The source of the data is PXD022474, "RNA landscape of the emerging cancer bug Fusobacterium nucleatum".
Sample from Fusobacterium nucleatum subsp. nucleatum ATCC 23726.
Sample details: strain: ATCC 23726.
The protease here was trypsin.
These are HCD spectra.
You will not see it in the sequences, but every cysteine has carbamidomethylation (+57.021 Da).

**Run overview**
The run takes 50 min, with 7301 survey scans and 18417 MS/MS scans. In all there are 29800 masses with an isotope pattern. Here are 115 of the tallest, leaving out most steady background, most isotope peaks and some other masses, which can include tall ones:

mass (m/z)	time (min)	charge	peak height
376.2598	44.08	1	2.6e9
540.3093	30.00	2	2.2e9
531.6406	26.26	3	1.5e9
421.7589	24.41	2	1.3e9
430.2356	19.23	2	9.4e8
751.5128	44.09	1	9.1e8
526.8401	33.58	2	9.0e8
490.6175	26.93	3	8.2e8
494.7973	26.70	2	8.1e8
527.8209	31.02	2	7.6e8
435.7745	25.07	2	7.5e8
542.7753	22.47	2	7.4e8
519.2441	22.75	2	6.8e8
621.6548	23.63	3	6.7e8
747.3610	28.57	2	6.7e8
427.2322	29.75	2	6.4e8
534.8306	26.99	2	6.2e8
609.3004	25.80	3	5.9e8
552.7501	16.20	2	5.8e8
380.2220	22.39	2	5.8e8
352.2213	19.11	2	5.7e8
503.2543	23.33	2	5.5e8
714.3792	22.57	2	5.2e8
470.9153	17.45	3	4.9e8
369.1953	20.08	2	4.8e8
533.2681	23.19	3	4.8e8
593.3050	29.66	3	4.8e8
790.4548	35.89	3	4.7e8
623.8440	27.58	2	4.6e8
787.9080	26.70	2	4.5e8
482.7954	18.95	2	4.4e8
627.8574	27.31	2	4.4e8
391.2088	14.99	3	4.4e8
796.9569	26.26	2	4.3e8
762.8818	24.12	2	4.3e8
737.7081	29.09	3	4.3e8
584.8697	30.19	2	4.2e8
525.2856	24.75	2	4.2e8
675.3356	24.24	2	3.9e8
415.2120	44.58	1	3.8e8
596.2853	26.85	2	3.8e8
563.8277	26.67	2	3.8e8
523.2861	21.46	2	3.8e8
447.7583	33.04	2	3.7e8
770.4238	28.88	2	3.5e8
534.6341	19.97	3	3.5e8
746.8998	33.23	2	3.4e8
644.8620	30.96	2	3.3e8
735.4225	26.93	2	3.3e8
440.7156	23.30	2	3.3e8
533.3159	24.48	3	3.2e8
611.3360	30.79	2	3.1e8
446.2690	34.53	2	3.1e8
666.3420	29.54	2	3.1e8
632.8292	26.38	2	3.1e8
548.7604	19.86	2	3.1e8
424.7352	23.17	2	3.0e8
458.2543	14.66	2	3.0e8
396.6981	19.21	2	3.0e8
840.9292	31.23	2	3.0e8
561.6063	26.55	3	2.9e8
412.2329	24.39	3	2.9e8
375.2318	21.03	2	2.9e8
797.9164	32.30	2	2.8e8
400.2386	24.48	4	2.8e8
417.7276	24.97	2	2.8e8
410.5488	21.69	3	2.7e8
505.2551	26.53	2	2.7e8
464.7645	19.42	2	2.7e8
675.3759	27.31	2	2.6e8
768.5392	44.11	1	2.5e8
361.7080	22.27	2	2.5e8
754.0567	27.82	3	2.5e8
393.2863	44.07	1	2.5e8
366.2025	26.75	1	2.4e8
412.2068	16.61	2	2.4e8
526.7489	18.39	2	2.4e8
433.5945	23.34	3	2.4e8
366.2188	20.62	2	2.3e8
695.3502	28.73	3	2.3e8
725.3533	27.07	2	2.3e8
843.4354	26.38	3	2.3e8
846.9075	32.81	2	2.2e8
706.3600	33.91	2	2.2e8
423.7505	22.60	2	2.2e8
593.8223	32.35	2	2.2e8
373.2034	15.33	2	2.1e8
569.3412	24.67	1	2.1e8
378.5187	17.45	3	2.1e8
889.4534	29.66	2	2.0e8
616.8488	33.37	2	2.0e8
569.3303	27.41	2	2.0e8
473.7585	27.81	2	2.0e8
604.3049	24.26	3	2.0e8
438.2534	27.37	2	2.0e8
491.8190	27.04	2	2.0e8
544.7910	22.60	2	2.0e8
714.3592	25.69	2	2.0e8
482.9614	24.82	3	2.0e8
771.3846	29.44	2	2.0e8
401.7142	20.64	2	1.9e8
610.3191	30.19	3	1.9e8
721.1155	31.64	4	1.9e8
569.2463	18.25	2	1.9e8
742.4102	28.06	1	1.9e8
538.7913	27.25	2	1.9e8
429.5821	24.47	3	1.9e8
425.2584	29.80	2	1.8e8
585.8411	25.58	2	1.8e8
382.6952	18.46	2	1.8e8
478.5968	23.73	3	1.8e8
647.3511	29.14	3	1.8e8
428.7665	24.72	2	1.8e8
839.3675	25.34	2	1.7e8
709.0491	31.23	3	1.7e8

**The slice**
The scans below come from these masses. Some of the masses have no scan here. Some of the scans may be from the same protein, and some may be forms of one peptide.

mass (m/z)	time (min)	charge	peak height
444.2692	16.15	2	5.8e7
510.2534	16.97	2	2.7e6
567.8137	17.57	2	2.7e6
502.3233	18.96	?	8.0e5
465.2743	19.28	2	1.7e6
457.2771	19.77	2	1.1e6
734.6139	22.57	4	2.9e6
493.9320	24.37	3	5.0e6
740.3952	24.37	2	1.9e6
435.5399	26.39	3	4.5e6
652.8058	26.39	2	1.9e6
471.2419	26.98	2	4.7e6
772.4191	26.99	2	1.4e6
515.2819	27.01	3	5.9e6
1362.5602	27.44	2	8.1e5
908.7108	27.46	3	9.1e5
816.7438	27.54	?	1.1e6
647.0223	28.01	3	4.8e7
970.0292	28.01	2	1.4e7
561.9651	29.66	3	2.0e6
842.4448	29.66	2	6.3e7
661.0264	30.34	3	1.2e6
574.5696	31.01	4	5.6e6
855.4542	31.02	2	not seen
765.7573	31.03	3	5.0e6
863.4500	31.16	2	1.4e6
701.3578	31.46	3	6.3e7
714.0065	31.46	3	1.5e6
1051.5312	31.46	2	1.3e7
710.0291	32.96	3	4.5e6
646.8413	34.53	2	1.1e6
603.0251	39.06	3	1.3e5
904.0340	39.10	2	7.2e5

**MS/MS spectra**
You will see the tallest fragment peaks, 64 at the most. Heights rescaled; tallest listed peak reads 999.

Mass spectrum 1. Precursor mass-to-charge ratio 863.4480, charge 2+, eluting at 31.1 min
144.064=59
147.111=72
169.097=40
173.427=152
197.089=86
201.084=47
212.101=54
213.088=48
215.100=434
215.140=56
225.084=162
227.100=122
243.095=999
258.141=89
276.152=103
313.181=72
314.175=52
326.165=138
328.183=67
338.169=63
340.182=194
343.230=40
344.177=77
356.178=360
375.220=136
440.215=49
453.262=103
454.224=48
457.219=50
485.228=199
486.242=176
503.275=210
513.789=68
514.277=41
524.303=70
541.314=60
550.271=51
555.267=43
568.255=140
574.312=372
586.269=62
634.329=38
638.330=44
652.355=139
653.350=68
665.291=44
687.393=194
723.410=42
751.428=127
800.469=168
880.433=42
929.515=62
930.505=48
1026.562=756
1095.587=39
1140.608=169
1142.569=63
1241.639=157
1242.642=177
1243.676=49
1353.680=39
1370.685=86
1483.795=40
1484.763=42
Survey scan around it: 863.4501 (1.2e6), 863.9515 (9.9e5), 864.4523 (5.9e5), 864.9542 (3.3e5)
Ions assigned: y1 +K at 147.111, y2 +E at 276.152, y3 +V at 375.220, y4 +Q at 503.275, y5 +A at 574.312, y6 +L at 687.393, y7 +L at 800.469, y8 +E at 929.515, y9 +P at 1026.562, y9²⁺ at 513.789, y10 +N at 1140.608, y12 +ET at 1370.685, y13 +L at 1483.795, b2 +[+42.0106]-AE at 243.095, b3 +L at 356.178, b5 +ET at 586.269, y2-H2O at 258.141, y12-NH3 at 1353.680, b2-H2O at 225.084, b3-H2O at 338.169, b5-H2O at 568.255, a2 at 215.100, a3 at 328.183, int. NP at 212.101, int. PE at 227.100, int. LAQ at 313.181, int. LET-H2O at 326.165, int. PEL at 340.182, int. LET at 344.177, int. PELL at 453.262, int. NPEL at 454.224, int. PELLA at 524.303, int. PELLAQ at 652.355
Proposed peptide: [+42.0106]-AELETNPELLAQVEK, probability 80% or anything else, probability 20%
Source protein: a variant or close relative of Protein RecA (recA, Q8RFY0), if the peptide is right

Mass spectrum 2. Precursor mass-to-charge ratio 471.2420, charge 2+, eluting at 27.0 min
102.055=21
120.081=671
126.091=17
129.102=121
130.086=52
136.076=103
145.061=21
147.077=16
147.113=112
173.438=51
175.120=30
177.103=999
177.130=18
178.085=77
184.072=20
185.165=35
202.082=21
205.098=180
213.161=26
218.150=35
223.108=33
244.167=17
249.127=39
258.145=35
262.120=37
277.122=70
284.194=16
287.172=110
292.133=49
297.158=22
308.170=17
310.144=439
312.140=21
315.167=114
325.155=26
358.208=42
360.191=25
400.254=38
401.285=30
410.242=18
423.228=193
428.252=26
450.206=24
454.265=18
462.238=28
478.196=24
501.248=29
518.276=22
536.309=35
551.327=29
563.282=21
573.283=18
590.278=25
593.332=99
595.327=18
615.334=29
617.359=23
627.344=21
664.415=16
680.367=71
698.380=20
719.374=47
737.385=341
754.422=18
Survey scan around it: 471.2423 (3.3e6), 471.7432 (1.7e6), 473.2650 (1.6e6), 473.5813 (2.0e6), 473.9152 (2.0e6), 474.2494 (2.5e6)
Ions assigned: y1 +K at 147.113, y2 +M[+31.9898] at 310.144, y3 +I at 423.228, y4 +L at 536.309, y5 +G at 593.332, y6 +S at 680.367, y7 +G at 737.385, b2 +GF at 205.098, b3 +G at 262.120, y1-H2O at 129.102, y1-NH3 at 130.086, y2-H2O at 292.133, y7-H2O at 719.374, y7-H2O²⁺ at 360.191, b6-H2O at 501.248, a2 at 177.103, precursor-H2O²⁺ at 462.238, int. GS at 145.061, int. GSG-H2O at 184.072, int. GSG at 202.082, int. IM[+31.9898]-CO at 249.127, int. SGL at 258.145, int. IM[+31.9898] at 277.122, int. GSGL at 315.167, immonium F at 120.081
Proposed peptide: GFGSGLIM[+31.9898]K, probability 90%
Source protein: Protein RecA (recA, Q8RFY0)

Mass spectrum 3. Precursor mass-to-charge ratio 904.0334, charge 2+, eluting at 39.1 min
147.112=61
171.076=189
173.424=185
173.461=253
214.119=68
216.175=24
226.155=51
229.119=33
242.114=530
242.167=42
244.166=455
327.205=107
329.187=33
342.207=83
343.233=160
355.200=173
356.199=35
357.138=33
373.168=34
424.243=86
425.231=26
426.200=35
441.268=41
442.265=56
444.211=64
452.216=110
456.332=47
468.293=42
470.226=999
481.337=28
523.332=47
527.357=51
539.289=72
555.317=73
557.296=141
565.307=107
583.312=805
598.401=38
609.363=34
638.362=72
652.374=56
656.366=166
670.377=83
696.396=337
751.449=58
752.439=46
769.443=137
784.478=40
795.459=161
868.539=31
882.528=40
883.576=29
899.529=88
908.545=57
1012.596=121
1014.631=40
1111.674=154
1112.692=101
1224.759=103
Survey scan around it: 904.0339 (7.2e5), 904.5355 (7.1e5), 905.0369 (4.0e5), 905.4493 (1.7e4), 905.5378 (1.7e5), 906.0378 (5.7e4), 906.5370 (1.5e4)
Ions assigned: y1 +K at 147.112, y2 +P at 244.166, y3 +V at 343.233, y5 +AL at 527.357, y6 +A at 598.401, y8 +SV at 784.478, y9 +D at 899.529, y10 +I at 1012.596, y11 +V at 1111.674, y12 +I at 1224.759, b2 +[+26.0157]-SG at 171.076, b3 +A at 242.114, b4 +I at 355.200, b5 +D at 470.226, b6 +L at 583.312, b7 +I at 696.396, b8 +V at 795.459, b9 +I at 908.545, y2-H2O at 226.155, b5-H2O at 452.216, b6-H2O at 565.307, a3 at 214.119, a4 at 327.205, a6 at 555.317, int. ID at 229.119, int. DLIV at 441.268
Proposed peptide: [+26.0157]-SGAIDLIVIDSVAALVPK, probability 90%
Source protein: Protein RecA (recA, Q8RFY0)

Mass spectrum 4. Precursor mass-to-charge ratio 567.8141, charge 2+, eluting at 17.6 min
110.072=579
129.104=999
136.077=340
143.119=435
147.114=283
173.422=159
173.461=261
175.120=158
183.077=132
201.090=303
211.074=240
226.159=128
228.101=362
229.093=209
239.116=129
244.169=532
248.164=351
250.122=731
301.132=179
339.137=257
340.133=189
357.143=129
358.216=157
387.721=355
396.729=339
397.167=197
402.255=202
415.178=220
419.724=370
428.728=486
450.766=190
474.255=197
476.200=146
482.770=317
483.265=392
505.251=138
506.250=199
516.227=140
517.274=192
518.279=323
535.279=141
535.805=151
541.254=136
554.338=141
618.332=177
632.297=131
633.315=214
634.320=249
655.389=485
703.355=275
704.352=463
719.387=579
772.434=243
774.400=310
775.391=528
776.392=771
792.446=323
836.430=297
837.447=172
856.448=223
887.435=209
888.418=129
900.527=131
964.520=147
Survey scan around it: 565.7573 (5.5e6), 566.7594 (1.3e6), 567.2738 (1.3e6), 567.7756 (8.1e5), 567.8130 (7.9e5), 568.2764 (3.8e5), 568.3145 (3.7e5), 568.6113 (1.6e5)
Ions assigned: y1 +K at 147.114, y2 +T at 248.164, y8 at 836.430, y9 +K at 964.520, y9²⁺ at 482.770, b7 at 703.355, b8 +A at 774.400, y1-H2O at 129.104, y8-CH4SO at 772.434, y9-CH4SO at 900.527, y9-CH4SO²⁺ at 450.766, y9-NH3²⁺ at 474.255, a2 at 143.119
Proposed peptide: AVKDAM[+15.9949]AAITK, probability 55% or AVKDAMASITK, probability 25% or anything else, probability 20%
Different peptides fit this precursor.
Source protein: Protein RecA (recA, Q8RFY0), if the peptide is right
Another precursor seems to contribute: NYHTLM[+15.9949]NPK (2+), giving y2 at 244.169, y3 at 358.216, b3 at 415.178, y4 at 505.251, b4 at 516.227, y5 at 618.332, y6 at 719.387, y7 at 856.448

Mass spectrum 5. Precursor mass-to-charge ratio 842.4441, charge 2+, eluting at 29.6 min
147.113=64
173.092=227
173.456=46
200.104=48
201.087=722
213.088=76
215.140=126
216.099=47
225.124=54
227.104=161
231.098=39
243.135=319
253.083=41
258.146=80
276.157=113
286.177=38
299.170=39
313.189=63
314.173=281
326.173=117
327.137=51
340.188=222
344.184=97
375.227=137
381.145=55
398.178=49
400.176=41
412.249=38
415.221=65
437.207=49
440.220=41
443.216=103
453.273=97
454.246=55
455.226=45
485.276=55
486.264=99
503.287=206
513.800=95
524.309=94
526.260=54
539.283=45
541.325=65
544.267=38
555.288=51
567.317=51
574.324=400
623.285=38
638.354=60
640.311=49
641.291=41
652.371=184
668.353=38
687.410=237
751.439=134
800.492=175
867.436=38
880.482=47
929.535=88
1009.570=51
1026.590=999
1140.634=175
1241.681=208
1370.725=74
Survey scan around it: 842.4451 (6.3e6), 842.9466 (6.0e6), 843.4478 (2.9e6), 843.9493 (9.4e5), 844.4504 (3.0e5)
Ions assigned: y1 +K at 147.113, y2 +E at 276.157, y3 +V at 375.227, y4 +Q at 503.287, y5 +A at 574.324, y6 +L at 687.410, y7 +L at 800.492, y8 +E at 929.535, y9 +P at 1026.590, y9²⁺ at 513.800, y10 +N at 1140.634, y11 +T at 1241.681, y12 +E at 1370.725, b2 +AE at 201.087, b3 +L at 314.173, b4 +E at 443.216, b5 +T at 544.267, y2-H2O at 258.146, y4-H2O at 485.276, y4-NH3 at 486.264, y9-NH3 at 1009.570, b5-H2O at 526.260, a2 at 173.092, a3 at 286.177, a4 at 415.221, int. AQ at 200.104, int. ET-H2O at 213.088, int. EL-CO at 215.140, int. TN at 216.099, int. EL-H2O at 225.124, int. PE at 227.104, int. ET at 231.098, int. EL at 243.135, int. LAQ at 313.189, int. LET-H2O at 326.173, int. PEL at 340.188, int. LET at 344.184, int. PELL at 453.273, int. PELLA at 524.309, int. PELLAQ at 652.371
Proposed peptide: AELETNPELLAQVEK, probability 99%
Source protein: a variant or close relative of Protein RecA (recA, Q8RFY0)

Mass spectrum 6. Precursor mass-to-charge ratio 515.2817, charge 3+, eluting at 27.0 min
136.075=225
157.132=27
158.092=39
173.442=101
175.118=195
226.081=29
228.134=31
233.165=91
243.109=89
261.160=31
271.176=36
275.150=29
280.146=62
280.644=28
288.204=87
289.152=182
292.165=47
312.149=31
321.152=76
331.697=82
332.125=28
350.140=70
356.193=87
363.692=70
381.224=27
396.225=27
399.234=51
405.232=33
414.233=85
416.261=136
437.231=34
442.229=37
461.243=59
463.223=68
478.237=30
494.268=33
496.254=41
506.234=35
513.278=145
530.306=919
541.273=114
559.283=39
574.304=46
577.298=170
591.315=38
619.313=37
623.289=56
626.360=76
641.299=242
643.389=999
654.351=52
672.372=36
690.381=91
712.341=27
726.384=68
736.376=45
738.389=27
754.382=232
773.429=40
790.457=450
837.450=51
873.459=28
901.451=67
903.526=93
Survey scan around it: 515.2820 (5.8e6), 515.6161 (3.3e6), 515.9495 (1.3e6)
Ions assigned: y1 +R at 175.118, y2 +I at 288.204, y3 +Q at 416.261, y4 +N at 530.306, y5 +I at 643.389, y6 +F at 790.457, b2 +YK at 292.165, b5 +TTM[+15.9949] at 641.299, b5²⁺ at 321.152, b6 +I at 754.382, b7 +F at 901.451, y1-NH3 at 158.092, y2-NH3 at 271.176, y3-NH3 at 399.234, y4-NH3 at 513.278, y5-NH3 at 626.360, y6-NH3 at 773.429, b5-CH4SO at 577.298, b5-H2O at 623.289, b5-H2O²⁺ at 312.149, b6-CH4SO at 690.381, b6-H2O at 736.376, b7-CH4SO at 837.450, a6 at 726.384, a7 at 873.459, int. IN at 228.134, int. IF-CO at 233.165, int. NQ at 243.109, int. IF at 261.160, int. TTM[+15.9949]-H2O at 332.125, int. TTM[+15.9949] at 350.140, int. INQ at 356.193, int. TTM[+15.9949]I at 463.223, immonium Y at 136.075
Proposed peptide: YKTTM[+15.9949]IFINQIR, probability 99%
Source protein: Protein RecA (recA, Q8RFY0)

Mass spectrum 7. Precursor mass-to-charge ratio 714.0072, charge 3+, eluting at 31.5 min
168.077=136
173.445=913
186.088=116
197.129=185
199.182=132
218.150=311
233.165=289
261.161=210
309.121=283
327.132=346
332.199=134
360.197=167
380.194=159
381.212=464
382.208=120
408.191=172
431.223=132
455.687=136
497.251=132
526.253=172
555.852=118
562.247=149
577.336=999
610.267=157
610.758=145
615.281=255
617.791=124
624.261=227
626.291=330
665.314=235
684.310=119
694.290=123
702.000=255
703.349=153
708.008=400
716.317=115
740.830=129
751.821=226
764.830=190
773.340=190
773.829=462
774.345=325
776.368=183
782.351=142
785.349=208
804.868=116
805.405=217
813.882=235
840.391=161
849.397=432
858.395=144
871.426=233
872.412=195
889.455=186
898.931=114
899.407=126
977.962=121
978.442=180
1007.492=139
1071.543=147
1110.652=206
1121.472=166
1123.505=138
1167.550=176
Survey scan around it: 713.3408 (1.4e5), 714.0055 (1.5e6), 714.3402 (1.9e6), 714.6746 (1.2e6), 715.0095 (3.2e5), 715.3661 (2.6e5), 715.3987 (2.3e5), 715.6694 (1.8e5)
Ions assigned: y2 +AK at 218.150, y3 +Y at 381.212, y5 +PV at 577.336, y9²⁺ at 526.253, y11²⁺ +AE at 626.291, y14²⁺ +FID at 813.882, y15²⁺ +A at 849.397, y16²⁺ +V at 898.931, y18²⁺ +GT at 977.962, b2 +QG at 186.088, b9 at 889.455, b15²⁺ at 782.351, y14-H2O²⁺ at 804.868, y15-H2O²⁺ at 840.391, b2-H2O at 168.077, b4-NH3 at 327.132, b9-H2O at 871.426, b9-NH3 at 872.412, b15-H2O²⁺ at 773.340, b15-NH3²⁺ at 773.829, precursor-H2O³⁺ at 708.008, int. PV at 197.129, int. FI-CO at 233.165, int. FI at 261.161, int. AFI at 332.199
Proposed peptide: QGGTVAFIDAEHALDPVYAK, carrying a calcium ion in place of two protons (+37.947 Da) at an undetermined site, probability 40% or anything else, probability 60%
Source protein: Protein RecA (recA, Q8RFY0), if the peptide is right

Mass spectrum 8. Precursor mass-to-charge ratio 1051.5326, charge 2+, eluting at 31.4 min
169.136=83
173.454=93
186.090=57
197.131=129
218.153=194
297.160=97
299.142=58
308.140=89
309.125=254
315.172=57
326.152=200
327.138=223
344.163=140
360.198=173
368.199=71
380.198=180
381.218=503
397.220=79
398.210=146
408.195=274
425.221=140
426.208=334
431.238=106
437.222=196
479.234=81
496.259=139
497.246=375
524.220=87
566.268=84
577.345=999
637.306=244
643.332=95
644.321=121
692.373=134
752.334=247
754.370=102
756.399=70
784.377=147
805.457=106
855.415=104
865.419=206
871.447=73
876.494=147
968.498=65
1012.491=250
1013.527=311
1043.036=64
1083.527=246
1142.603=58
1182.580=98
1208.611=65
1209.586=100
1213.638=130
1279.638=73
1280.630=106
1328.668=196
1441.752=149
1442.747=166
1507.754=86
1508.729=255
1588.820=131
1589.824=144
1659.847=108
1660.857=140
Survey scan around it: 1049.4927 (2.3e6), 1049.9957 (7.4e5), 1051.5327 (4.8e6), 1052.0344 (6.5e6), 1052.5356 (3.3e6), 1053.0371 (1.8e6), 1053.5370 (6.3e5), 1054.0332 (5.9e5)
Ions assigned: y2 +AK at 218.153, y3 +Y at 381.218, y5 +PV at 577.345, y6 +D at 692.373, y7 +L at 805.457, y8 +A at 876.494, y10 +EH at 1142.603, y11 +A at 1213.638, y12 +D at 1328.668, y13 +I at 1441.752, y14 +F at 1588.820, y15 +A at 1659.847, b2 +QG at 186.090, b4 +GT at 344.163, b4-H2O at 326.152, b4-NH3 at 327.138, b5-H2O at 425.221, b5-NH3 at 426.208, b6-H2O at 496.259, b6-NH3 at 497.246, b7-H2O at 643.332, b7-NH3 at 644.321, b9-H2O at 871.447, b12-NH3 at 1209.586, b13-H2O at 1279.638, b15-H2O at 1507.754, b15-NH3 at 1508.729, b15-H2O²⁺ at 754.370, precursor-NH3²⁺ at 1043.036, int. PV-CO at 169.136, int. PV at 197.131, int. GGTV at 315.172, int. PVY at 360.198, int. PVYA at 431.238, int. HALD at 437.222, y13+i at 1442.747, y14+i at 1589.824, y15+i at 1660.857
Proposed peptide: QGGTVAFIDAEHALDPVYAK, probability 99%
Source protein: Protein RecA (recA, Q8RFY0)

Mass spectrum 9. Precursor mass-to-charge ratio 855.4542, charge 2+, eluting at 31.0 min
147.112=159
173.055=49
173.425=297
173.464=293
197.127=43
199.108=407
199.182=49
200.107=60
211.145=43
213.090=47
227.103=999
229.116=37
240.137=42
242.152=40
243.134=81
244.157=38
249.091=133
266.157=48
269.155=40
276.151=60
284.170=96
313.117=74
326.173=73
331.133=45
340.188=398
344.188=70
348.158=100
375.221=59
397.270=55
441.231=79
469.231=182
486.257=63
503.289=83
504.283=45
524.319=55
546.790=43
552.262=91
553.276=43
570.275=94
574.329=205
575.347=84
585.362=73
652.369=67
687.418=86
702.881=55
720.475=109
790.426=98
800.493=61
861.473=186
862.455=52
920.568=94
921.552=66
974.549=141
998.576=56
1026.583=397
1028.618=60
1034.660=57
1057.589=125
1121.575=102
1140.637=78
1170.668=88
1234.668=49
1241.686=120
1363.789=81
Against scan 5, this peptide measures about 26.02 Da heavier. The peaks in common include that scan's y2, y3, y4, y5, y7, y9, y10 and y11. Shifted by that mass: that scan's b2 to 227.103, b3 to 340.188, b4 to 469.231, b5 to 570.275.
Ions assigned: y1 +K at 147.112, y2 +E at 276.151, y3 +V at 375.221, y4 +Q at 503.289, y5 +A at 574.329, y7 +LL at 800.493, y9 +PE at 1026.583, y10 +N at 1140.637, y11 +T at 1241.686, b2 +[+26.0157]-AE at 227.103, b3 +L at 340.188, b4 +E at 469.231, b5 +T at 570.275, y4-NH3 at 486.257, b5-H2O at 552.262, a2 at 199.108, int. EL at 243.134, int. PELLAQ at 652.369
Proposed peptide: [+26.0157]-AELETNPELLAQVEK, probability 90%
Source protein: a variant or close relative of Protein RecA (recA, Q8RFY0)

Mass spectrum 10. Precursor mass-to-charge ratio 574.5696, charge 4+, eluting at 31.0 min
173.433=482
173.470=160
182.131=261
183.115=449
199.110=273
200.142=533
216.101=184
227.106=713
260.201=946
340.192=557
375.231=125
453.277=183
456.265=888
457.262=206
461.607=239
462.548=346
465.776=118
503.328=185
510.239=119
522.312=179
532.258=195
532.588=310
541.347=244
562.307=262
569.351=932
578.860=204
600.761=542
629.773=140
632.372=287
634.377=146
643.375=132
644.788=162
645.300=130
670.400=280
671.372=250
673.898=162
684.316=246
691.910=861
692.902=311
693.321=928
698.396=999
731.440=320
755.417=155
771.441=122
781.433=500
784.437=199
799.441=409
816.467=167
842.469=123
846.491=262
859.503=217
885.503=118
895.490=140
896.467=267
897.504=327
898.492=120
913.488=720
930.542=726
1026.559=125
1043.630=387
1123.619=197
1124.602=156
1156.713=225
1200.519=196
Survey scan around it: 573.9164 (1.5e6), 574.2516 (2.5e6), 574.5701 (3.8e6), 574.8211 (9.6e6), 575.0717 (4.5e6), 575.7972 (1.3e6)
Ions assigned: y2 +LK at 260.201, y3 +D at 375.231, y4 +K at 503.328, y5 +E at 632.372, y6 +V at 731.440, y7 +Q at 859.503, y8 +A at 930.542, y8²⁺ at 465.776, y9 +L at 1043.630, y9²⁺ at 522.312, y10 +L at 1156.713, y10²⁺ at 578.860, y11²⁺ +E at 643.375, y12²⁺ +P at 691.910, y12³⁺ at 461.607, b4 at 456.265, b5 +L at 569.351, b6 +E at 698.396, b7 +T at 799.441, b8 +N at 913.488, y7-NH3 at 842.469, y8-NH3²⁺ at 457.262, y11-H2O²⁺ at 634.377, b7-H2O at 781.433, b8-NH3 at 896.467, a6 at 670.400, int. PE-CO at 199.110, int. TN at 216.101, int. PE at 227.106, int. PEL at 340.192, int. PELL at 453.277
Proposed peptide: VRAELETNPELLAQVEKDLK, probability 99%
Source protein: a variant or close relative of Protein RecA (recA, Q8RFY0)

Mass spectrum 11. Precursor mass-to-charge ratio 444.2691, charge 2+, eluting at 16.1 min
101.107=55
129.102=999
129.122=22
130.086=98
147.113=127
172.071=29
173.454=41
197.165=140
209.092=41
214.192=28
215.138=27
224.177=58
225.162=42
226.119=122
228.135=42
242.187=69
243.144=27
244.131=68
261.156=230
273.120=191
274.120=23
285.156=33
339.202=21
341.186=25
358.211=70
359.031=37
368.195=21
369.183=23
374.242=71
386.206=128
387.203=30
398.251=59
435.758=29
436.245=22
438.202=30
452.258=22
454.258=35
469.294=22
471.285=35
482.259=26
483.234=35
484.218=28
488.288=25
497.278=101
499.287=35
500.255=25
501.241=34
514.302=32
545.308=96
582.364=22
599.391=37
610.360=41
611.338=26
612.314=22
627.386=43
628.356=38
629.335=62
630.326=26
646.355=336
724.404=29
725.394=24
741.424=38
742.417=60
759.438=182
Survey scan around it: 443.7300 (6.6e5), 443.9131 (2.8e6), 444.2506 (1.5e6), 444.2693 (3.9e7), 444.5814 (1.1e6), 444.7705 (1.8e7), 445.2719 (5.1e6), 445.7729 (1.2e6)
Ions assigned: y1 +K at 147.113, y2 +N at 261.156, y3 +L at 374.242, y4 +N at 488.288, y5 +G at 545.308, y6 +T at 646.355, y7 +L at 759.438, b2 +KL at 242.187, b5 +TGN at 514.302, b6 +L at 627.386, b7 +N at 741.424, y1-H2O at 129.102, y1-NH3 at 130.086, y2-H2O at 243.144, y2-NH3 at 244.131, y6-NH3 at 629.335, y7-NH3 at 742.417, b2-H2O at 224.177, b2-NH3 at 225.162, b5-NH3 at 497.278, b6-NH3 at 610.360, b7-NH3 at 724.404, a1 at 101.107, a2 at 214.192, a6 at 599.391, precursor-NH3²⁺ at 435.758, int. GN at 172.071, int. LT at 215.138, int. NL at 228.135, int. TGN at 273.120, int. GNL at 285.156, int. LTGN at 386.206
Proposed peptide: KLTGNLNK, probability 99%
Source protein: Protein RecA (recA, Q8RFY0)

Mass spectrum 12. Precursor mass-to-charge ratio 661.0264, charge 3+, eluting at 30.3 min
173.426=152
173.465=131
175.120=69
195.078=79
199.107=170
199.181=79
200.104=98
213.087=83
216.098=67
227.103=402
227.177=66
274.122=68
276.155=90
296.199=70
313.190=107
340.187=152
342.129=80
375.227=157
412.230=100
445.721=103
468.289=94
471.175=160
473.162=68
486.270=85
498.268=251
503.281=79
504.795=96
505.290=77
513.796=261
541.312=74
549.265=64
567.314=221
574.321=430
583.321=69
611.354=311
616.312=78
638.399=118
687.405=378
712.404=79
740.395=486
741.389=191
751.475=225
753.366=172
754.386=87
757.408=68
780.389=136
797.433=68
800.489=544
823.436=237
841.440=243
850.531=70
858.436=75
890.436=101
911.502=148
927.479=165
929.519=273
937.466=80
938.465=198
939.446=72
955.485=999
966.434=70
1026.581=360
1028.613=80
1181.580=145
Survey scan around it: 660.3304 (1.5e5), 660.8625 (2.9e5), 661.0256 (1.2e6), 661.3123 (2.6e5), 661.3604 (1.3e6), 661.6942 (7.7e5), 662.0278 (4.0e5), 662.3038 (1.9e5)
Against scan 5, this peptide measures about 297.18 Da heavier. Shared peaks include scan 5's y2, y3, y4, y5, y6, y7, y9 and y9²⁺. Shifted by that mass: scan 5's b2 to 498.268 (b4 here), b3 to 611.354 (b5 here), b4 to 740.395 (b6 here), b5 to 841.440 (b7 here).
Ions assigned: y2 +EK at 276.155, y3 +V at 375.227, y4 +Q at 503.281, y5 +A at 574.321, y6 +L at 687.405, y7 +L at 800.489, y9 +PE at 1026.581, y9²⁺ at 513.796, b4 at 498.268, b5 +L at 611.354, b6 +E at 740.395, b7 +T at 841.440, b8 +N at 955.485, b10 +PE at 1181.580, y9-H2O²⁺ at 504.795, b7-H2O at 823.436, b8-H2O at 937.466, b8-NH3 at 938.465, a6 at 712.404, int. PE-CO at 199.107, int. LL-CO at 199.181, int. AQ at 200.104, int. TN at 216.098, int. PE at 227.103, int. LL at 227.177, int. LAQ at 313.190, int. PEL at 340.187
Proposed peptide: [+42.0106]-VRAELETNPELLAQVEK, probability 60% or anything else, probability 40%
Source protein: a variant or close relative of Protein RecA (recA, Q8RFY0), if the peptide is right

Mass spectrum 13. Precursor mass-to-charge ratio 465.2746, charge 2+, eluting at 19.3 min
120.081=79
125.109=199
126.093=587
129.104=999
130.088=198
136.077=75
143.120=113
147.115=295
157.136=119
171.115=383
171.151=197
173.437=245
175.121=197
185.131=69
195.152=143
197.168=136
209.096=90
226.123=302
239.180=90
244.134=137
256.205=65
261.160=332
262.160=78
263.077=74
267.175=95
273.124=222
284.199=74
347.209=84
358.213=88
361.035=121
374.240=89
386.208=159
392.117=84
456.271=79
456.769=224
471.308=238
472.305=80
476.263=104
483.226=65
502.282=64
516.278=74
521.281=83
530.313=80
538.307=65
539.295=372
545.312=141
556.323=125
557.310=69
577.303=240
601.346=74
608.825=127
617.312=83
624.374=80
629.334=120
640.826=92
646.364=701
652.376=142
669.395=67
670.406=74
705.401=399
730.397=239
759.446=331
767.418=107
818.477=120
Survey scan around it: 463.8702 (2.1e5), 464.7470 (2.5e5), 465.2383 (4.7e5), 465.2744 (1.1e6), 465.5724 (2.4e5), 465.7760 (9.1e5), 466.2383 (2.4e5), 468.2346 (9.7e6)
Against scan 11, this peptide measures about 42.01 Da heavier. The peaks in common include scan 11's y1, y2, y3, y5, y6 and y7. Shifted by that mass: scan 11's b2 to 284.199, b5 to 556.323, b6 to 669.395.
Ions assigned: y1 +K at 147.115, y2 +N at 261.160, y3 +L at 374.240, y5 +GN at 545.312, y6 +T at 646.364, y7 +L at 759.446, b1 +[+42.0106]-K at 171.115, b2 +L at 284.199, b5 +TGN at 556.323, b6 +L at 669.395, y1-H2O at 129.104, y1-NH3 at 130.088, y2-NH3 at 244.134, y6-NH3 at 629.334, b2-NH3 at 267.175, b5-H2O at 538.307, b5-NH3 at 539.295, b6-NH3 at 652.376, a1 at 143.120, a2 at 256.205, precursor-H2O²⁺ at 456.271, precursor-NH3²⁺ at 456.769, int. TGN at 273.124, int. LTGN at 386.208
Proposed peptide: [+42.0106]-KLTGNLNK, probability 90%
Source protein: Protein RecA (recA, Q8RFY0)

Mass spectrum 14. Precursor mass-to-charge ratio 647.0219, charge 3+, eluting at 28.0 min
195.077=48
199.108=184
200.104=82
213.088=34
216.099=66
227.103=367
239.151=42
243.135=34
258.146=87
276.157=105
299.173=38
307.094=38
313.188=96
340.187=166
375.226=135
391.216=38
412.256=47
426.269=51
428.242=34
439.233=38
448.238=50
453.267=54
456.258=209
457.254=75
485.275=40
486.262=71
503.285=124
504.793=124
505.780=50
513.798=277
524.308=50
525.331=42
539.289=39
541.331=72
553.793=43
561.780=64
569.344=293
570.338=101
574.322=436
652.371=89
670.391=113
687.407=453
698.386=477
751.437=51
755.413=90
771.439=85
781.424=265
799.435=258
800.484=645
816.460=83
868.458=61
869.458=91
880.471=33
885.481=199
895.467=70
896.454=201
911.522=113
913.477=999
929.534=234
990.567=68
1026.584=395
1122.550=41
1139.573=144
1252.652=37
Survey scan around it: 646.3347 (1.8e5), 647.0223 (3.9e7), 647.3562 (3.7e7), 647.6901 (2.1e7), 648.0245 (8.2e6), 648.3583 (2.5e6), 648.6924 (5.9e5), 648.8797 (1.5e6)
Compared with scan 5, the neutral mass is about 255.17 Da heavier. The peaks in common include scan 5's y3, y4, y5, y6, y7, y8, y9 and y9²⁺. Shifted by that mass: that scan's b2 to 456.258 (b4 here), b3 to 569.344 (b5 here), b4 to 698.386 (b6 here), b5 to 799.435 (b7 here).
Ions assigned: y2 +EK at 276.157, y3 +V at 375.226, y4 +Q at 503.285, y5 +A at 574.322, y6 +L at 687.407, y7 +L at 800.484, y8 +E at 929.534, y9 +P at 1026.584, y9²⁺ at 513.798, b4 at 456.258, b5 +L at 569.344, b6 +E at 698.386, b7 +T at 799.435, b8 +N at 913.477, b10 +PE at 1139.573, b11 +L at 1252.652, y2-H2O at 258.146, y4-H2O at 485.275, y4-NH3 at 486.262, y8-H2O at 911.522, y9-H2O²⁺ at 504.793, b2-NH3 at 239.151, b4-NH3 at 439.233, b7-H2O at 781.424, b7-H2O²⁺ at 391.216, b8-H2O at 895.467, b8-NH3 at 896.454, b8-H2O²⁺ at 448.238, b10-NH3 at 1122.550, b10-NH3²⁺ at 561.780, a6 at 670.391, a7 at 771.439, a8 at 885.481, int. PE-CO at 199.108, int. AQ at 200.104, int. TN at 216.099, int. PE at 227.103, int. EL at 243.135, int. AQV at 299.173, int. LAQ at 313.188, int. PEL at 340.187, int. LAQV at 412.256, int. PELLA at 524.308, int. PELLAQ at 652.371
Proposed peptide: VRAELETNPELLAQVEK, probability 99%
Source protein: a variant or close relative of Protein RecA (recA, Q8RFY0)

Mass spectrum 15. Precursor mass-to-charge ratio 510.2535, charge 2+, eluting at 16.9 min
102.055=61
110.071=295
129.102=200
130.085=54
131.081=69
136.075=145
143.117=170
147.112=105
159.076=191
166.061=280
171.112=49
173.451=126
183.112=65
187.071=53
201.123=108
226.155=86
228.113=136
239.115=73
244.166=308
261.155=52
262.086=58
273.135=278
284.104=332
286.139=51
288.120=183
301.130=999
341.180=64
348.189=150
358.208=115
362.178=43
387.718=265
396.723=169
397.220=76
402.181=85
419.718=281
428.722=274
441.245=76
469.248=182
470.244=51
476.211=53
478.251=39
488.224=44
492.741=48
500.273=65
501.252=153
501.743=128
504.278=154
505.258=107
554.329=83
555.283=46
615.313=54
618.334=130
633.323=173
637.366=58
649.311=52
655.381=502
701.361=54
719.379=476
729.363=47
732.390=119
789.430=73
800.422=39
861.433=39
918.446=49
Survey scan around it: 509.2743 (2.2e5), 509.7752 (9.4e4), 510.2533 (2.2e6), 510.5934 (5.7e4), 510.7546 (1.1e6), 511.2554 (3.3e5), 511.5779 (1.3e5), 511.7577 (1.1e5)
Ions assigned: y1 +K at 147.112, y2 +N at 261.155, y3 +S at 348.189, y5 +GV at 504.278, y6 +E at 633.323, y7 +V at 732.390, y8 +E at 861.433, y9 +G at 918.446, b2 +TG at 159.076, b3 +E at 288.120, y1-H2O at 129.102, y1-NH3 at 130.085, y6-H2O at 615.313, a2 at 131.081, precursor-H2O²⁺ at 501.252, precursor-NH3²⁺ at 501.743, immonium E at 102.055
Proposed peptide: TGEVEGVSNK, probability 99%
Source protein: Efflux ABC transporter, permease protein (HMPREF0397_0849, D5RCB4)

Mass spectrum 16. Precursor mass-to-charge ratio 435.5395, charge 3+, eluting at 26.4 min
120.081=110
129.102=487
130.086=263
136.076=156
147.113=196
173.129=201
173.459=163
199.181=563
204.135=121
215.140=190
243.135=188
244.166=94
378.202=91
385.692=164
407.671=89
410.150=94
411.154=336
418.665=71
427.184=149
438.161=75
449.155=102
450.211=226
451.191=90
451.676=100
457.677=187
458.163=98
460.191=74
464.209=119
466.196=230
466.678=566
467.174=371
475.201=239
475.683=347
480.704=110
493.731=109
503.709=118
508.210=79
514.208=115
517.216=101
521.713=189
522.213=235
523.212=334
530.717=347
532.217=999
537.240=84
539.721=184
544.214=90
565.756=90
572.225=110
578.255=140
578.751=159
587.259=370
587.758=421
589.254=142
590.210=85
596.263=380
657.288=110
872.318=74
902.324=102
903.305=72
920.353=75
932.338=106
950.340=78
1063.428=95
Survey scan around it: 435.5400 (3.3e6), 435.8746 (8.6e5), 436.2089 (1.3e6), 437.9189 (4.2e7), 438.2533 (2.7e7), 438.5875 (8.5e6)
Ions assigned: y1 +K at 147.113, y2 +G at 204.135, y4 +SS at 378.202, y8²⁺ at 418.665, y9²⁺ +I at 475.201, y10²⁺ +E at 539.721, y11²⁺ +I at 596.263, y1-H2O at 129.102, y1-NH3 at 130.086, y8-NH3²⁺ at 410.150, y9-H2O²⁺ at 466.196, y9-NH3²⁺ at 466.678, y10-H2O²⁺ at 530.717, y11-H2O²⁺ at 587.259, y11-NH3²⁺ at 587.758, a2 at 199.181, immonium Y at 136.076
Proposed peptide: IIEIYGAESSGK + a calcium ion in place of two protons (+37.947 Da) (site open), probability 90%
Source protein: Protein RecA (recA, Q8RFY0)

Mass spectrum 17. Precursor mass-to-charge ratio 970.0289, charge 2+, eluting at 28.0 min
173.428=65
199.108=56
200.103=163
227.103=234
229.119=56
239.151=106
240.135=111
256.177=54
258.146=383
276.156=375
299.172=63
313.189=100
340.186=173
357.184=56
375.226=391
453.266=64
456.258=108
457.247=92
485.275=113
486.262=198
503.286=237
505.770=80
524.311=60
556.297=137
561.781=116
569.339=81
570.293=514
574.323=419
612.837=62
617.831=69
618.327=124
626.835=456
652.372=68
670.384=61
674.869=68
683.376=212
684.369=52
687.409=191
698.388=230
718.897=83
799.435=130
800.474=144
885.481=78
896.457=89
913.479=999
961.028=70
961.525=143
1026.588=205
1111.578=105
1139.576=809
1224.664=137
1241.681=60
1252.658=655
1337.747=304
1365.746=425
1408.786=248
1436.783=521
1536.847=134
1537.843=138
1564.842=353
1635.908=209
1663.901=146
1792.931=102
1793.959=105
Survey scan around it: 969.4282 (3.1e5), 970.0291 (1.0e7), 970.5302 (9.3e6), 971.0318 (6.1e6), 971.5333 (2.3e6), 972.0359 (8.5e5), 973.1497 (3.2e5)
Same neutral mass as scan 14, at another charge and at about the same time. The peaks in common include that scan's b10, b11, y2, y3, y4, y5, y6 and y9.
Ions assigned: y2 +EK at 276.156, y3 +V at 375.226, y4 +Q at 503.286, y5 +A at 574.323, y6 +L at 687.409, y9 +PEL at 1026.588, y11 +TN at 1241.681, b2 +VR at 256.177, b4 +AE at 456.258, b5 +L at 569.339, b6 +E at 698.388, b7 +T at 799.435, b8 +N at 913.479, b8²⁺ at 457.247, b9²⁺ +P at 505.770, b10 +E at 1139.576, b10²⁺ at 570.293, b11 +L at 1252.658, b11²⁺ at 626.835, b12 +L at 1365.746, b12²⁺ at 683.376, b13 +A at 1436.783, b13²⁺ at 718.897, b14 +Q at 1564.842, b15 +V at 1663.901, y2-H2O at 258.146, y4-H2O at 485.275, y4-NH3 at 486.262, y6-NH3 at 670.384, y11-NH3 at 1224.664, y11-NH3²⁺ at 612.837, b2-NH3 at 239.151, b8-NH3 at 896.457, b10-NH3²⁺ at 561.781, b11-H2O²⁺ at 617.831, b11-NH3²⁺ at 618.327, b12-NH3²⁺ at 674.869, a8 at 885.481, a10 at 1111.578, a12 at 1337.747, a13 at 1408.786, a14 at 1536.847, a15 at 1635.908, precursor-H2O²⁺ at 961.028, precursor-NH3²⁺ at 961.525, int. PE-CO at 199.108, int. AQ at 200.103, int. PE at 227.103, int. VE at 229.119, int. AQV at 299.172, int. LAQ at 313.189, int. PEL at 340.186, int. PELLA at 524.311, int. PELLAQ at 652.372, a14+i at 1537.843
Proposed peptide: VRAELETNPELLAQVEK, probability 99%
Source protein: a variant or close relative of Protein RecA (recA, Q8RFY0)

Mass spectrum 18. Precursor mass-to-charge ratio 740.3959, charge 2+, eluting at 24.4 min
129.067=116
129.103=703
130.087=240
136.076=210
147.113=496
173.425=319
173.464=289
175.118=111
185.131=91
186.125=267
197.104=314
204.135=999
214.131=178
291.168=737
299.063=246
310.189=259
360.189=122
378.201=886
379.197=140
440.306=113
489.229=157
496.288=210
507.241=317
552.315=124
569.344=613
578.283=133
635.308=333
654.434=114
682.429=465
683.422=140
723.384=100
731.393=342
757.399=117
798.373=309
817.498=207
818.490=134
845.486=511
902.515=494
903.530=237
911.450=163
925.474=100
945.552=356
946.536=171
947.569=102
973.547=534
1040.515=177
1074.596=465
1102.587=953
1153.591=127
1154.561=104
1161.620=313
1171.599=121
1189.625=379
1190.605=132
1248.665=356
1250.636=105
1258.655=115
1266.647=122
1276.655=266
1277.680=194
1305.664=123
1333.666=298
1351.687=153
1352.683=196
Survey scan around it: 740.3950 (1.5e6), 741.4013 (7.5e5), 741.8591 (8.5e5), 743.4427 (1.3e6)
Against scan 16, the neutral mass is about 175.18 Da heavier. The peaks in common include scan 16's y1, y2 and y4.
Ions assigned: y1 +K at 147.113, y2 +G at 204.135, y3 +S at 291.168, y4 +S at 378.201, y5 +E at 507.241, y6 +A at 578.283, y7 +G at 635.308, y8 +Y at 798.373, y9 +I at 911.450, y11 +IE at 1153.591, y12 +I at 1266.647, b2 +GR at 214.131, b4 +II at 440.306, b5 +E at 569.344, b6 +I at 682.429, b7 +Y at 845.486, b8 +G at 902.515, b9 +A at 973.547, b10 +E at 1102.587, b11 +S at 1189.625, b12 +S at 1276.655, b13 +G at 1333.666, y1-H2O at 129.103, y1-NH3 at 130.087, y2-H2O at 186.125, y4-H2O at 360.189, y5-H2O at 489.229, y12-H2O at 1248.665, b2-NH3 at 197.104, b3-NH3 at 310.189, b5-NH3 at 552.315, b11-H2O at 1171.599, b12-H2O at 1258.655, a6 at 654.434, a7 at 817.498, a9 at 945.552, a10 at 1074.596, precursor-H2O²⁺ at 731.393, int. GA at 129.067, immonium Y at 136.076
Proposed peptide: GRIIEIYGAESSGK, probability 99%
Source protein: Protein RecA (recA, Q8RFY0)

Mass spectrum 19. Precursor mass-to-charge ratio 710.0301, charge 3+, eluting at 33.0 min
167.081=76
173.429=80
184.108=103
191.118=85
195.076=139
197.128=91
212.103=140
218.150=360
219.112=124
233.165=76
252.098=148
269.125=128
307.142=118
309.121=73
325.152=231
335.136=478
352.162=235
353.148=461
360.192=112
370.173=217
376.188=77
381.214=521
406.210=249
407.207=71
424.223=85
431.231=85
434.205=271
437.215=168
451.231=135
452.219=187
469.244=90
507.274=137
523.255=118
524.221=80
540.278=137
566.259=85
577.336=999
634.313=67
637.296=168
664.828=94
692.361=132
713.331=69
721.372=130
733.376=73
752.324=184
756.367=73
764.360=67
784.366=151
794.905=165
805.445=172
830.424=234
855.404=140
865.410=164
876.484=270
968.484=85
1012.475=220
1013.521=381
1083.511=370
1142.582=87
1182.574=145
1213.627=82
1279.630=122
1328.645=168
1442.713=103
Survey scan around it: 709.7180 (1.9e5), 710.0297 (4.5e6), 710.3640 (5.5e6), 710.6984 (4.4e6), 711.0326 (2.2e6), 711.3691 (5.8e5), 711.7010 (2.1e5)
Compared with scan 8, the neutral mass is about 26.02 Da heavier. Shared peaks include that scan's y3, y5, y6, y7, y8, y10, y11 and y12. Moved by the same mass: that scan's b2 to 212.103, b4 to 370.173.
Ions assigned: y2 +AK at 218.150, y3 +Y at 381.214, y5 +PV at 577.336, y6 +D at 692.361, y7 +L at 805.445, y8 +A at 876.484, y9²⁺ +H at 507.274, y10 +E at 1142.582, y11 +A at 1213.627, y12 +D at 1328.645, y12²⁺ at 664.828, y13²⁺ +I at 721.372, y14²⁺ +F at 794.905, y15²⁺ +A at 830.424, b2 +[+26.0157]-QG at 212.103, b3 +G at 269.125, b4 +T at 370.173, b5 +V at 469.244, b6 +A at 540.278, b2-NH3 at 195.076, b3-NH3 at 252.098, b4-H2O at 352.162, b4-NH3 at 353.148, b5-H2O at 451.231, b5-NH3 at 452.219, b6-NH3 at 523.255, b10-H2O at 968.484, a2 at 184.108, int. AF-CO at 191.118, int. PV at 197.128, int. AF at 219.112, int. PVY at 360.192, int. FID at 376.188, int. PVYA at 431.231, int. HALD at 437.215
Proposed peptide: [+26.0157]-QGGTVAFIDAEHALDPVYAK, probability 85% or anything else, probability 15%
Source protein: Protein RecA (recA, Q8RFY0)

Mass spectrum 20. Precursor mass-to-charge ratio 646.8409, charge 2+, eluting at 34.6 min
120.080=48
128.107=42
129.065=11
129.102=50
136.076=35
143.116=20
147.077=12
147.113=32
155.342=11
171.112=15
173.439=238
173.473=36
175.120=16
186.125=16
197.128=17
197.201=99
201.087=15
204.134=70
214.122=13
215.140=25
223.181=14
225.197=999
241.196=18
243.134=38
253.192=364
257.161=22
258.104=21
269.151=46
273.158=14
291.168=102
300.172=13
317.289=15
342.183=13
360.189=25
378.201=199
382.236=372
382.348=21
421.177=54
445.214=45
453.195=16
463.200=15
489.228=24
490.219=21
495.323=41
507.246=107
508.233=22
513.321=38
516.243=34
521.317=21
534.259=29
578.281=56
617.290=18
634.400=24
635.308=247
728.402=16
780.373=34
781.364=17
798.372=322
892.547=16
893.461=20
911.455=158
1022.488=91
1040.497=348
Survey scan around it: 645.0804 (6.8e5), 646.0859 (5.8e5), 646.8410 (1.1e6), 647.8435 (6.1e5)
Compared with scan 16, the neutral mass is about 11.93 Da lighter. Recurring here: scan 16's y1, y2 and y4.
Ions assigned: y1 +K at 147.113, y2 +G at 204.134, y3 +S at 291.168, y4 +S at 378.201, y5 +E at 507.246, y6 +A at 578.281, y7 +G at 635.308, y8 +Y at 798.372, y9 +I at 911.455, y10 +E at 1040.497, b2 +[+26.0157]-II at 253.192, b3 +E at 382.236, b4 +I at 495.323, y1-H2O at 129.102, y2-H2O at 186.125, y3-H2O at 273.158, y4-H2O at 360.189, y5-H2O at 489.228, y5-NH3 at 490.219, y7-H2O at 617.290, y10-H2O at 1022.488, a2 at 225.197, int. GA at 129.065, int. AE at 201.087, int. IE-CO at 215.140, int. IE at 243.134, int. YGAE at 421.177, immonium Y at 136.076
Proposed peptide: [+26.0157]-IIEIYGAESSGK, probability 85% or anything else, probability 15%
Source protein: Protein RecA (recA, Q8RFY0)

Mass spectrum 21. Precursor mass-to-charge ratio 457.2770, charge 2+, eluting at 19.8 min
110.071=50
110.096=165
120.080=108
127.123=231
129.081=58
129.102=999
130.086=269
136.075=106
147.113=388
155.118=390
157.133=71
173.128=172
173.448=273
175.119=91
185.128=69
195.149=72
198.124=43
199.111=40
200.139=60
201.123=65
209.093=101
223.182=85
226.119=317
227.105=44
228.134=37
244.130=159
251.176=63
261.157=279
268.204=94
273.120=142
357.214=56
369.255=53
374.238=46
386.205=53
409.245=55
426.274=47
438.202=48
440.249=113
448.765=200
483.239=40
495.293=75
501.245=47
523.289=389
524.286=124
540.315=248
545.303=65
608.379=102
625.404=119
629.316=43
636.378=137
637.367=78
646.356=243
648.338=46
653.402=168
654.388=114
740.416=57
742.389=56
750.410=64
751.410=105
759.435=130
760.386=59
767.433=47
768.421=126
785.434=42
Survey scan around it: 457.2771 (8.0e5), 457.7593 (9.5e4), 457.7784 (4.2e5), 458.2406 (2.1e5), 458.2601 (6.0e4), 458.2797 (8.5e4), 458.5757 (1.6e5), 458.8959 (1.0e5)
Compared with scan 11, the neutral mass is about 26.02 Da heavier. Recurring here: scan 11's y1, y2, y3, y5, y6 and y7. Shifted by that mass: that scan's b2 to 268.204, b5 to 540.315, b6 to 653.402, b7 to 767.433.
Ions assigned: y1 +K at 147.113, y2 +N at 261.157, y3 +L at 374.238, y5 +GN at 545.303, y6 +T at 646.356, y7 +L at 759.435, b1 +[+26.0157]-K at 155.118, b2 +L at 268.204, b3 +T at 369.255, b4 +G at 426.274, b5 +N at 540.315, b6 +L at 653.402, b7 +N at 767.433, y1-H2O at 129.102, y1-NH3 at 130.086, y2-NH3 at 244.130, y3-NH3 at 357.214, y6-NH3 at 629.316, b2-NH3 at 251.176, b4-NH3 at 409.245, b5-NH3 at 523.289, b6-NH3 at 636.378, b7-NH3 at 750.410, a1 at 127.123, a6 at 625.404, precursor-NH3²⁺ at 448.765, int. NL-CO at 200.139, int. NL at 228.134, int. TGN at 273.120, int. LTGN at 386.205
Proposed peptide: [+26.0157]-KLTGNLNK, probability 90%
Source protein: Protein RecA (recA, Q8RFY0)

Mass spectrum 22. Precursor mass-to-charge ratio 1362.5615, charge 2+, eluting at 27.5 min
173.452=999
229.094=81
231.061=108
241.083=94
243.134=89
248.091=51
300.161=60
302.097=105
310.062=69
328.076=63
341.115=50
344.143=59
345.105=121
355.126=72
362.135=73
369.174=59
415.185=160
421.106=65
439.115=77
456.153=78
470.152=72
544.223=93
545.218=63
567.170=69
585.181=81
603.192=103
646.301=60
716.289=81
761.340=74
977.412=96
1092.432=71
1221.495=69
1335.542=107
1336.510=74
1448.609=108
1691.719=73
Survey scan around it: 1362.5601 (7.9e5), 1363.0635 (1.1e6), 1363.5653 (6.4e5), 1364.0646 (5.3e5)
Ions assigned: y2 +ND at 248.091, y3 +N at 362.135, b6 at 646.301, b7 +D at 761.340, b9 +TD at 977.412, b10 +D at 1092.432, b11 +E at 1221.495, b12 +N at 1335.542, b13 +L at 1448.609, y2-NH3 at 231.061, y3-NH3 at 345.105, y5-NH3 at 603.192, b13-NH3²⁺ at 716.289, int. DAI at 300.161, int. IDDA at 415.185
Proposed peptide: KEVSSDDTDDENLEIDDAIEENND, probability 90%
Source protein: a variant or close relative of Protein RecA (recA, Q8RFY0)

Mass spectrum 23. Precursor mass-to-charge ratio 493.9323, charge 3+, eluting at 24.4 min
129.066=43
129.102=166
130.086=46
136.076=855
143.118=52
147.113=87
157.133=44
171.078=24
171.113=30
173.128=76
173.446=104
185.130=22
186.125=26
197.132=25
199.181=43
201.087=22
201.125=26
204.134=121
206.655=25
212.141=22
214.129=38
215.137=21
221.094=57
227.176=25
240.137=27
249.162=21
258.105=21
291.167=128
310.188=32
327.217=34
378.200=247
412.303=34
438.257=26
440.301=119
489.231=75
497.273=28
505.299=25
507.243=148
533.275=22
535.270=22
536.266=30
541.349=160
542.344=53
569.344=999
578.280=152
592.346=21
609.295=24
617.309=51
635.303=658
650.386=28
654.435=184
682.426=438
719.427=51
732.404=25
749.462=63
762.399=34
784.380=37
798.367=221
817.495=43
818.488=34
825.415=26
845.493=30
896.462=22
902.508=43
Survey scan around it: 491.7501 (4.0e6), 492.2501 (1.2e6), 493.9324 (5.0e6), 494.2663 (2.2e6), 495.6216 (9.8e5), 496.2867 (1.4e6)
The same neutral mass as scan 18, in a different charge state and at about the same time. Shared peaks include that scan's y1, y2, y3, y4, y5, y6, y7 and y8.
Ions assigned: y1 +K at 147.113, y2 +G at 204.134, y3 +S at 291.167, y4 +S at 378.200, y5 +E at 507.243, y6 +A at 578.280, y7 +G at 635.303, y8 +Y at 798.367, b2 +GR at 214.129, b3 +I at 327.217, b4 +I at 440.301, b5 +E at 569.344, b6 +I at 682.426, b7 +Y at 845.493, b8 +G at 902.508, y1-H2O at 129.102, y1-NH3 at 130.086, y2-H2O at 186.125, y5-H2O at 489.231, b3-NH3 at 310.188, b4-NH3²⁺ at 212.141, a4 at 412.303, a5 at 541.349, a6 at 654.435, a7 at 817.495, int. GA at 129.066, int. II-CO at 199.181, int. AE at 201.087, int. YG at 221.094, int. II at 227.176, immonium Y at 136.076
Proposed peptide: GRIIEIYGAESSGK, probability 99%
Source protein: Protein RecA (recA, Q8RFY0)

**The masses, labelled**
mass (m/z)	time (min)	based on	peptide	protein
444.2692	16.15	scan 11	KLTGNLNK	recA
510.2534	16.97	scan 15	TGEVEGVSNK	Efflux ABC transporter, permease protein (D5RCB4)
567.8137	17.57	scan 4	AVKDAM[+15.9949]AAITK (uncertain)	recA, if the peptide is right
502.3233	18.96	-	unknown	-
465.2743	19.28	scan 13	[+42.0106]-KLTGNLNK	recA
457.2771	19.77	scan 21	[+26.0157]-KLTGNLNK	recA
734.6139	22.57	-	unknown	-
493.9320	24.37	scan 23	GRIIEIYGAESSGK	recA
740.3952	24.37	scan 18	GRIIEIYGAESSGK	recA
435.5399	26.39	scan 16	IIEIYGAESSGK, carrying a calcium ion in place of two protons (+37.947 Da) at an undetermined site	recA
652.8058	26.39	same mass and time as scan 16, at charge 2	IIEIYGAESSGK and a calcium ion in place of two protons (+37.947 Da), position not fixed by the fragments	recA
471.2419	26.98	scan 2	GFGSGLIM[+31.9898]K	recA
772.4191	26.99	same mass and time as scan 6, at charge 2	YKTTM[+15.9949]IFINQIR	recA
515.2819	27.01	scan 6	YKTTM[+15.9949]IFINQIR	recA
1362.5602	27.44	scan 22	KEVSSDDTDDENLEIDDAIEENND	a variant or close relative of recA
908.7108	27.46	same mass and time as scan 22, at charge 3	KEVSSDDTDDENLEIDDAIEENND	a variant or close relative of recA
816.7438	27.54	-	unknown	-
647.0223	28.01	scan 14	VRAELETNPELLAQVEK	a variant or close relative of recA
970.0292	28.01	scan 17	VRAELETNPELLAQVEK	a variant or close relative of recA
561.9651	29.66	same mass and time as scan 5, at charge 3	AELETNPELLAQVEK	a variant or close relative of recA
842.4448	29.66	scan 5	AELETNPELLAQVEK	a variant or close relative of recA
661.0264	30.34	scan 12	[+42.0106]-VRAELETNPELLAQVEK (uncertain)	a variant or close relative of recA, if the peptide is right
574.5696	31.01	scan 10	VRAELETNPELLAQVEKDLK	a variant or close relative of recA
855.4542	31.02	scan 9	[+26.0157]-AELETNPELLAQVEK	a variant or close relative of recA
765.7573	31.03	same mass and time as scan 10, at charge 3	VRAELETNPELLAQVEKDLK	a variant or close relative of recA
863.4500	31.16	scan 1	[+42.0106]-AELETNPELLAQVEK (uncertain)	a variant or close relative of recA, if the peptide is right
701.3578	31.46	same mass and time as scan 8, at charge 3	QGGTVAFIDAEHALDPVYAK	recA
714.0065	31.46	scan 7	QGGTVAFIDAEHALDPVYAK plus a calcium ion in place of two protons (+37.947 Da), site not determined (only a guess)	recA, if the peptide is right
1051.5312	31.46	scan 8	QGGTVAFIDAEHALDPVYAK	recA
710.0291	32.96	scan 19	[+26.0157]-QGGTVAFIDAEHALDPVYAK	recA
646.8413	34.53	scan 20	[+26.0157]-IIEIYGAESSGK	recA
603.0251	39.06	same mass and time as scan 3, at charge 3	[+26.0157]-SGAIDLIVIDSVAALVPK	recA
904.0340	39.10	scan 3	[+26.0157]-SGAIDLIVIDSVAALVPK	recA

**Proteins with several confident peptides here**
- Scans 2, 3, 5, 6, 8, 9, 10, 11, 13, 14, 16, 17, 18, 19, 20, 21, 22 and 23: 11 peptides of Protein RecA (recA, Q8RFY0) or of its close relatives. Scans 1, 4, 7 and 12 may belong here too.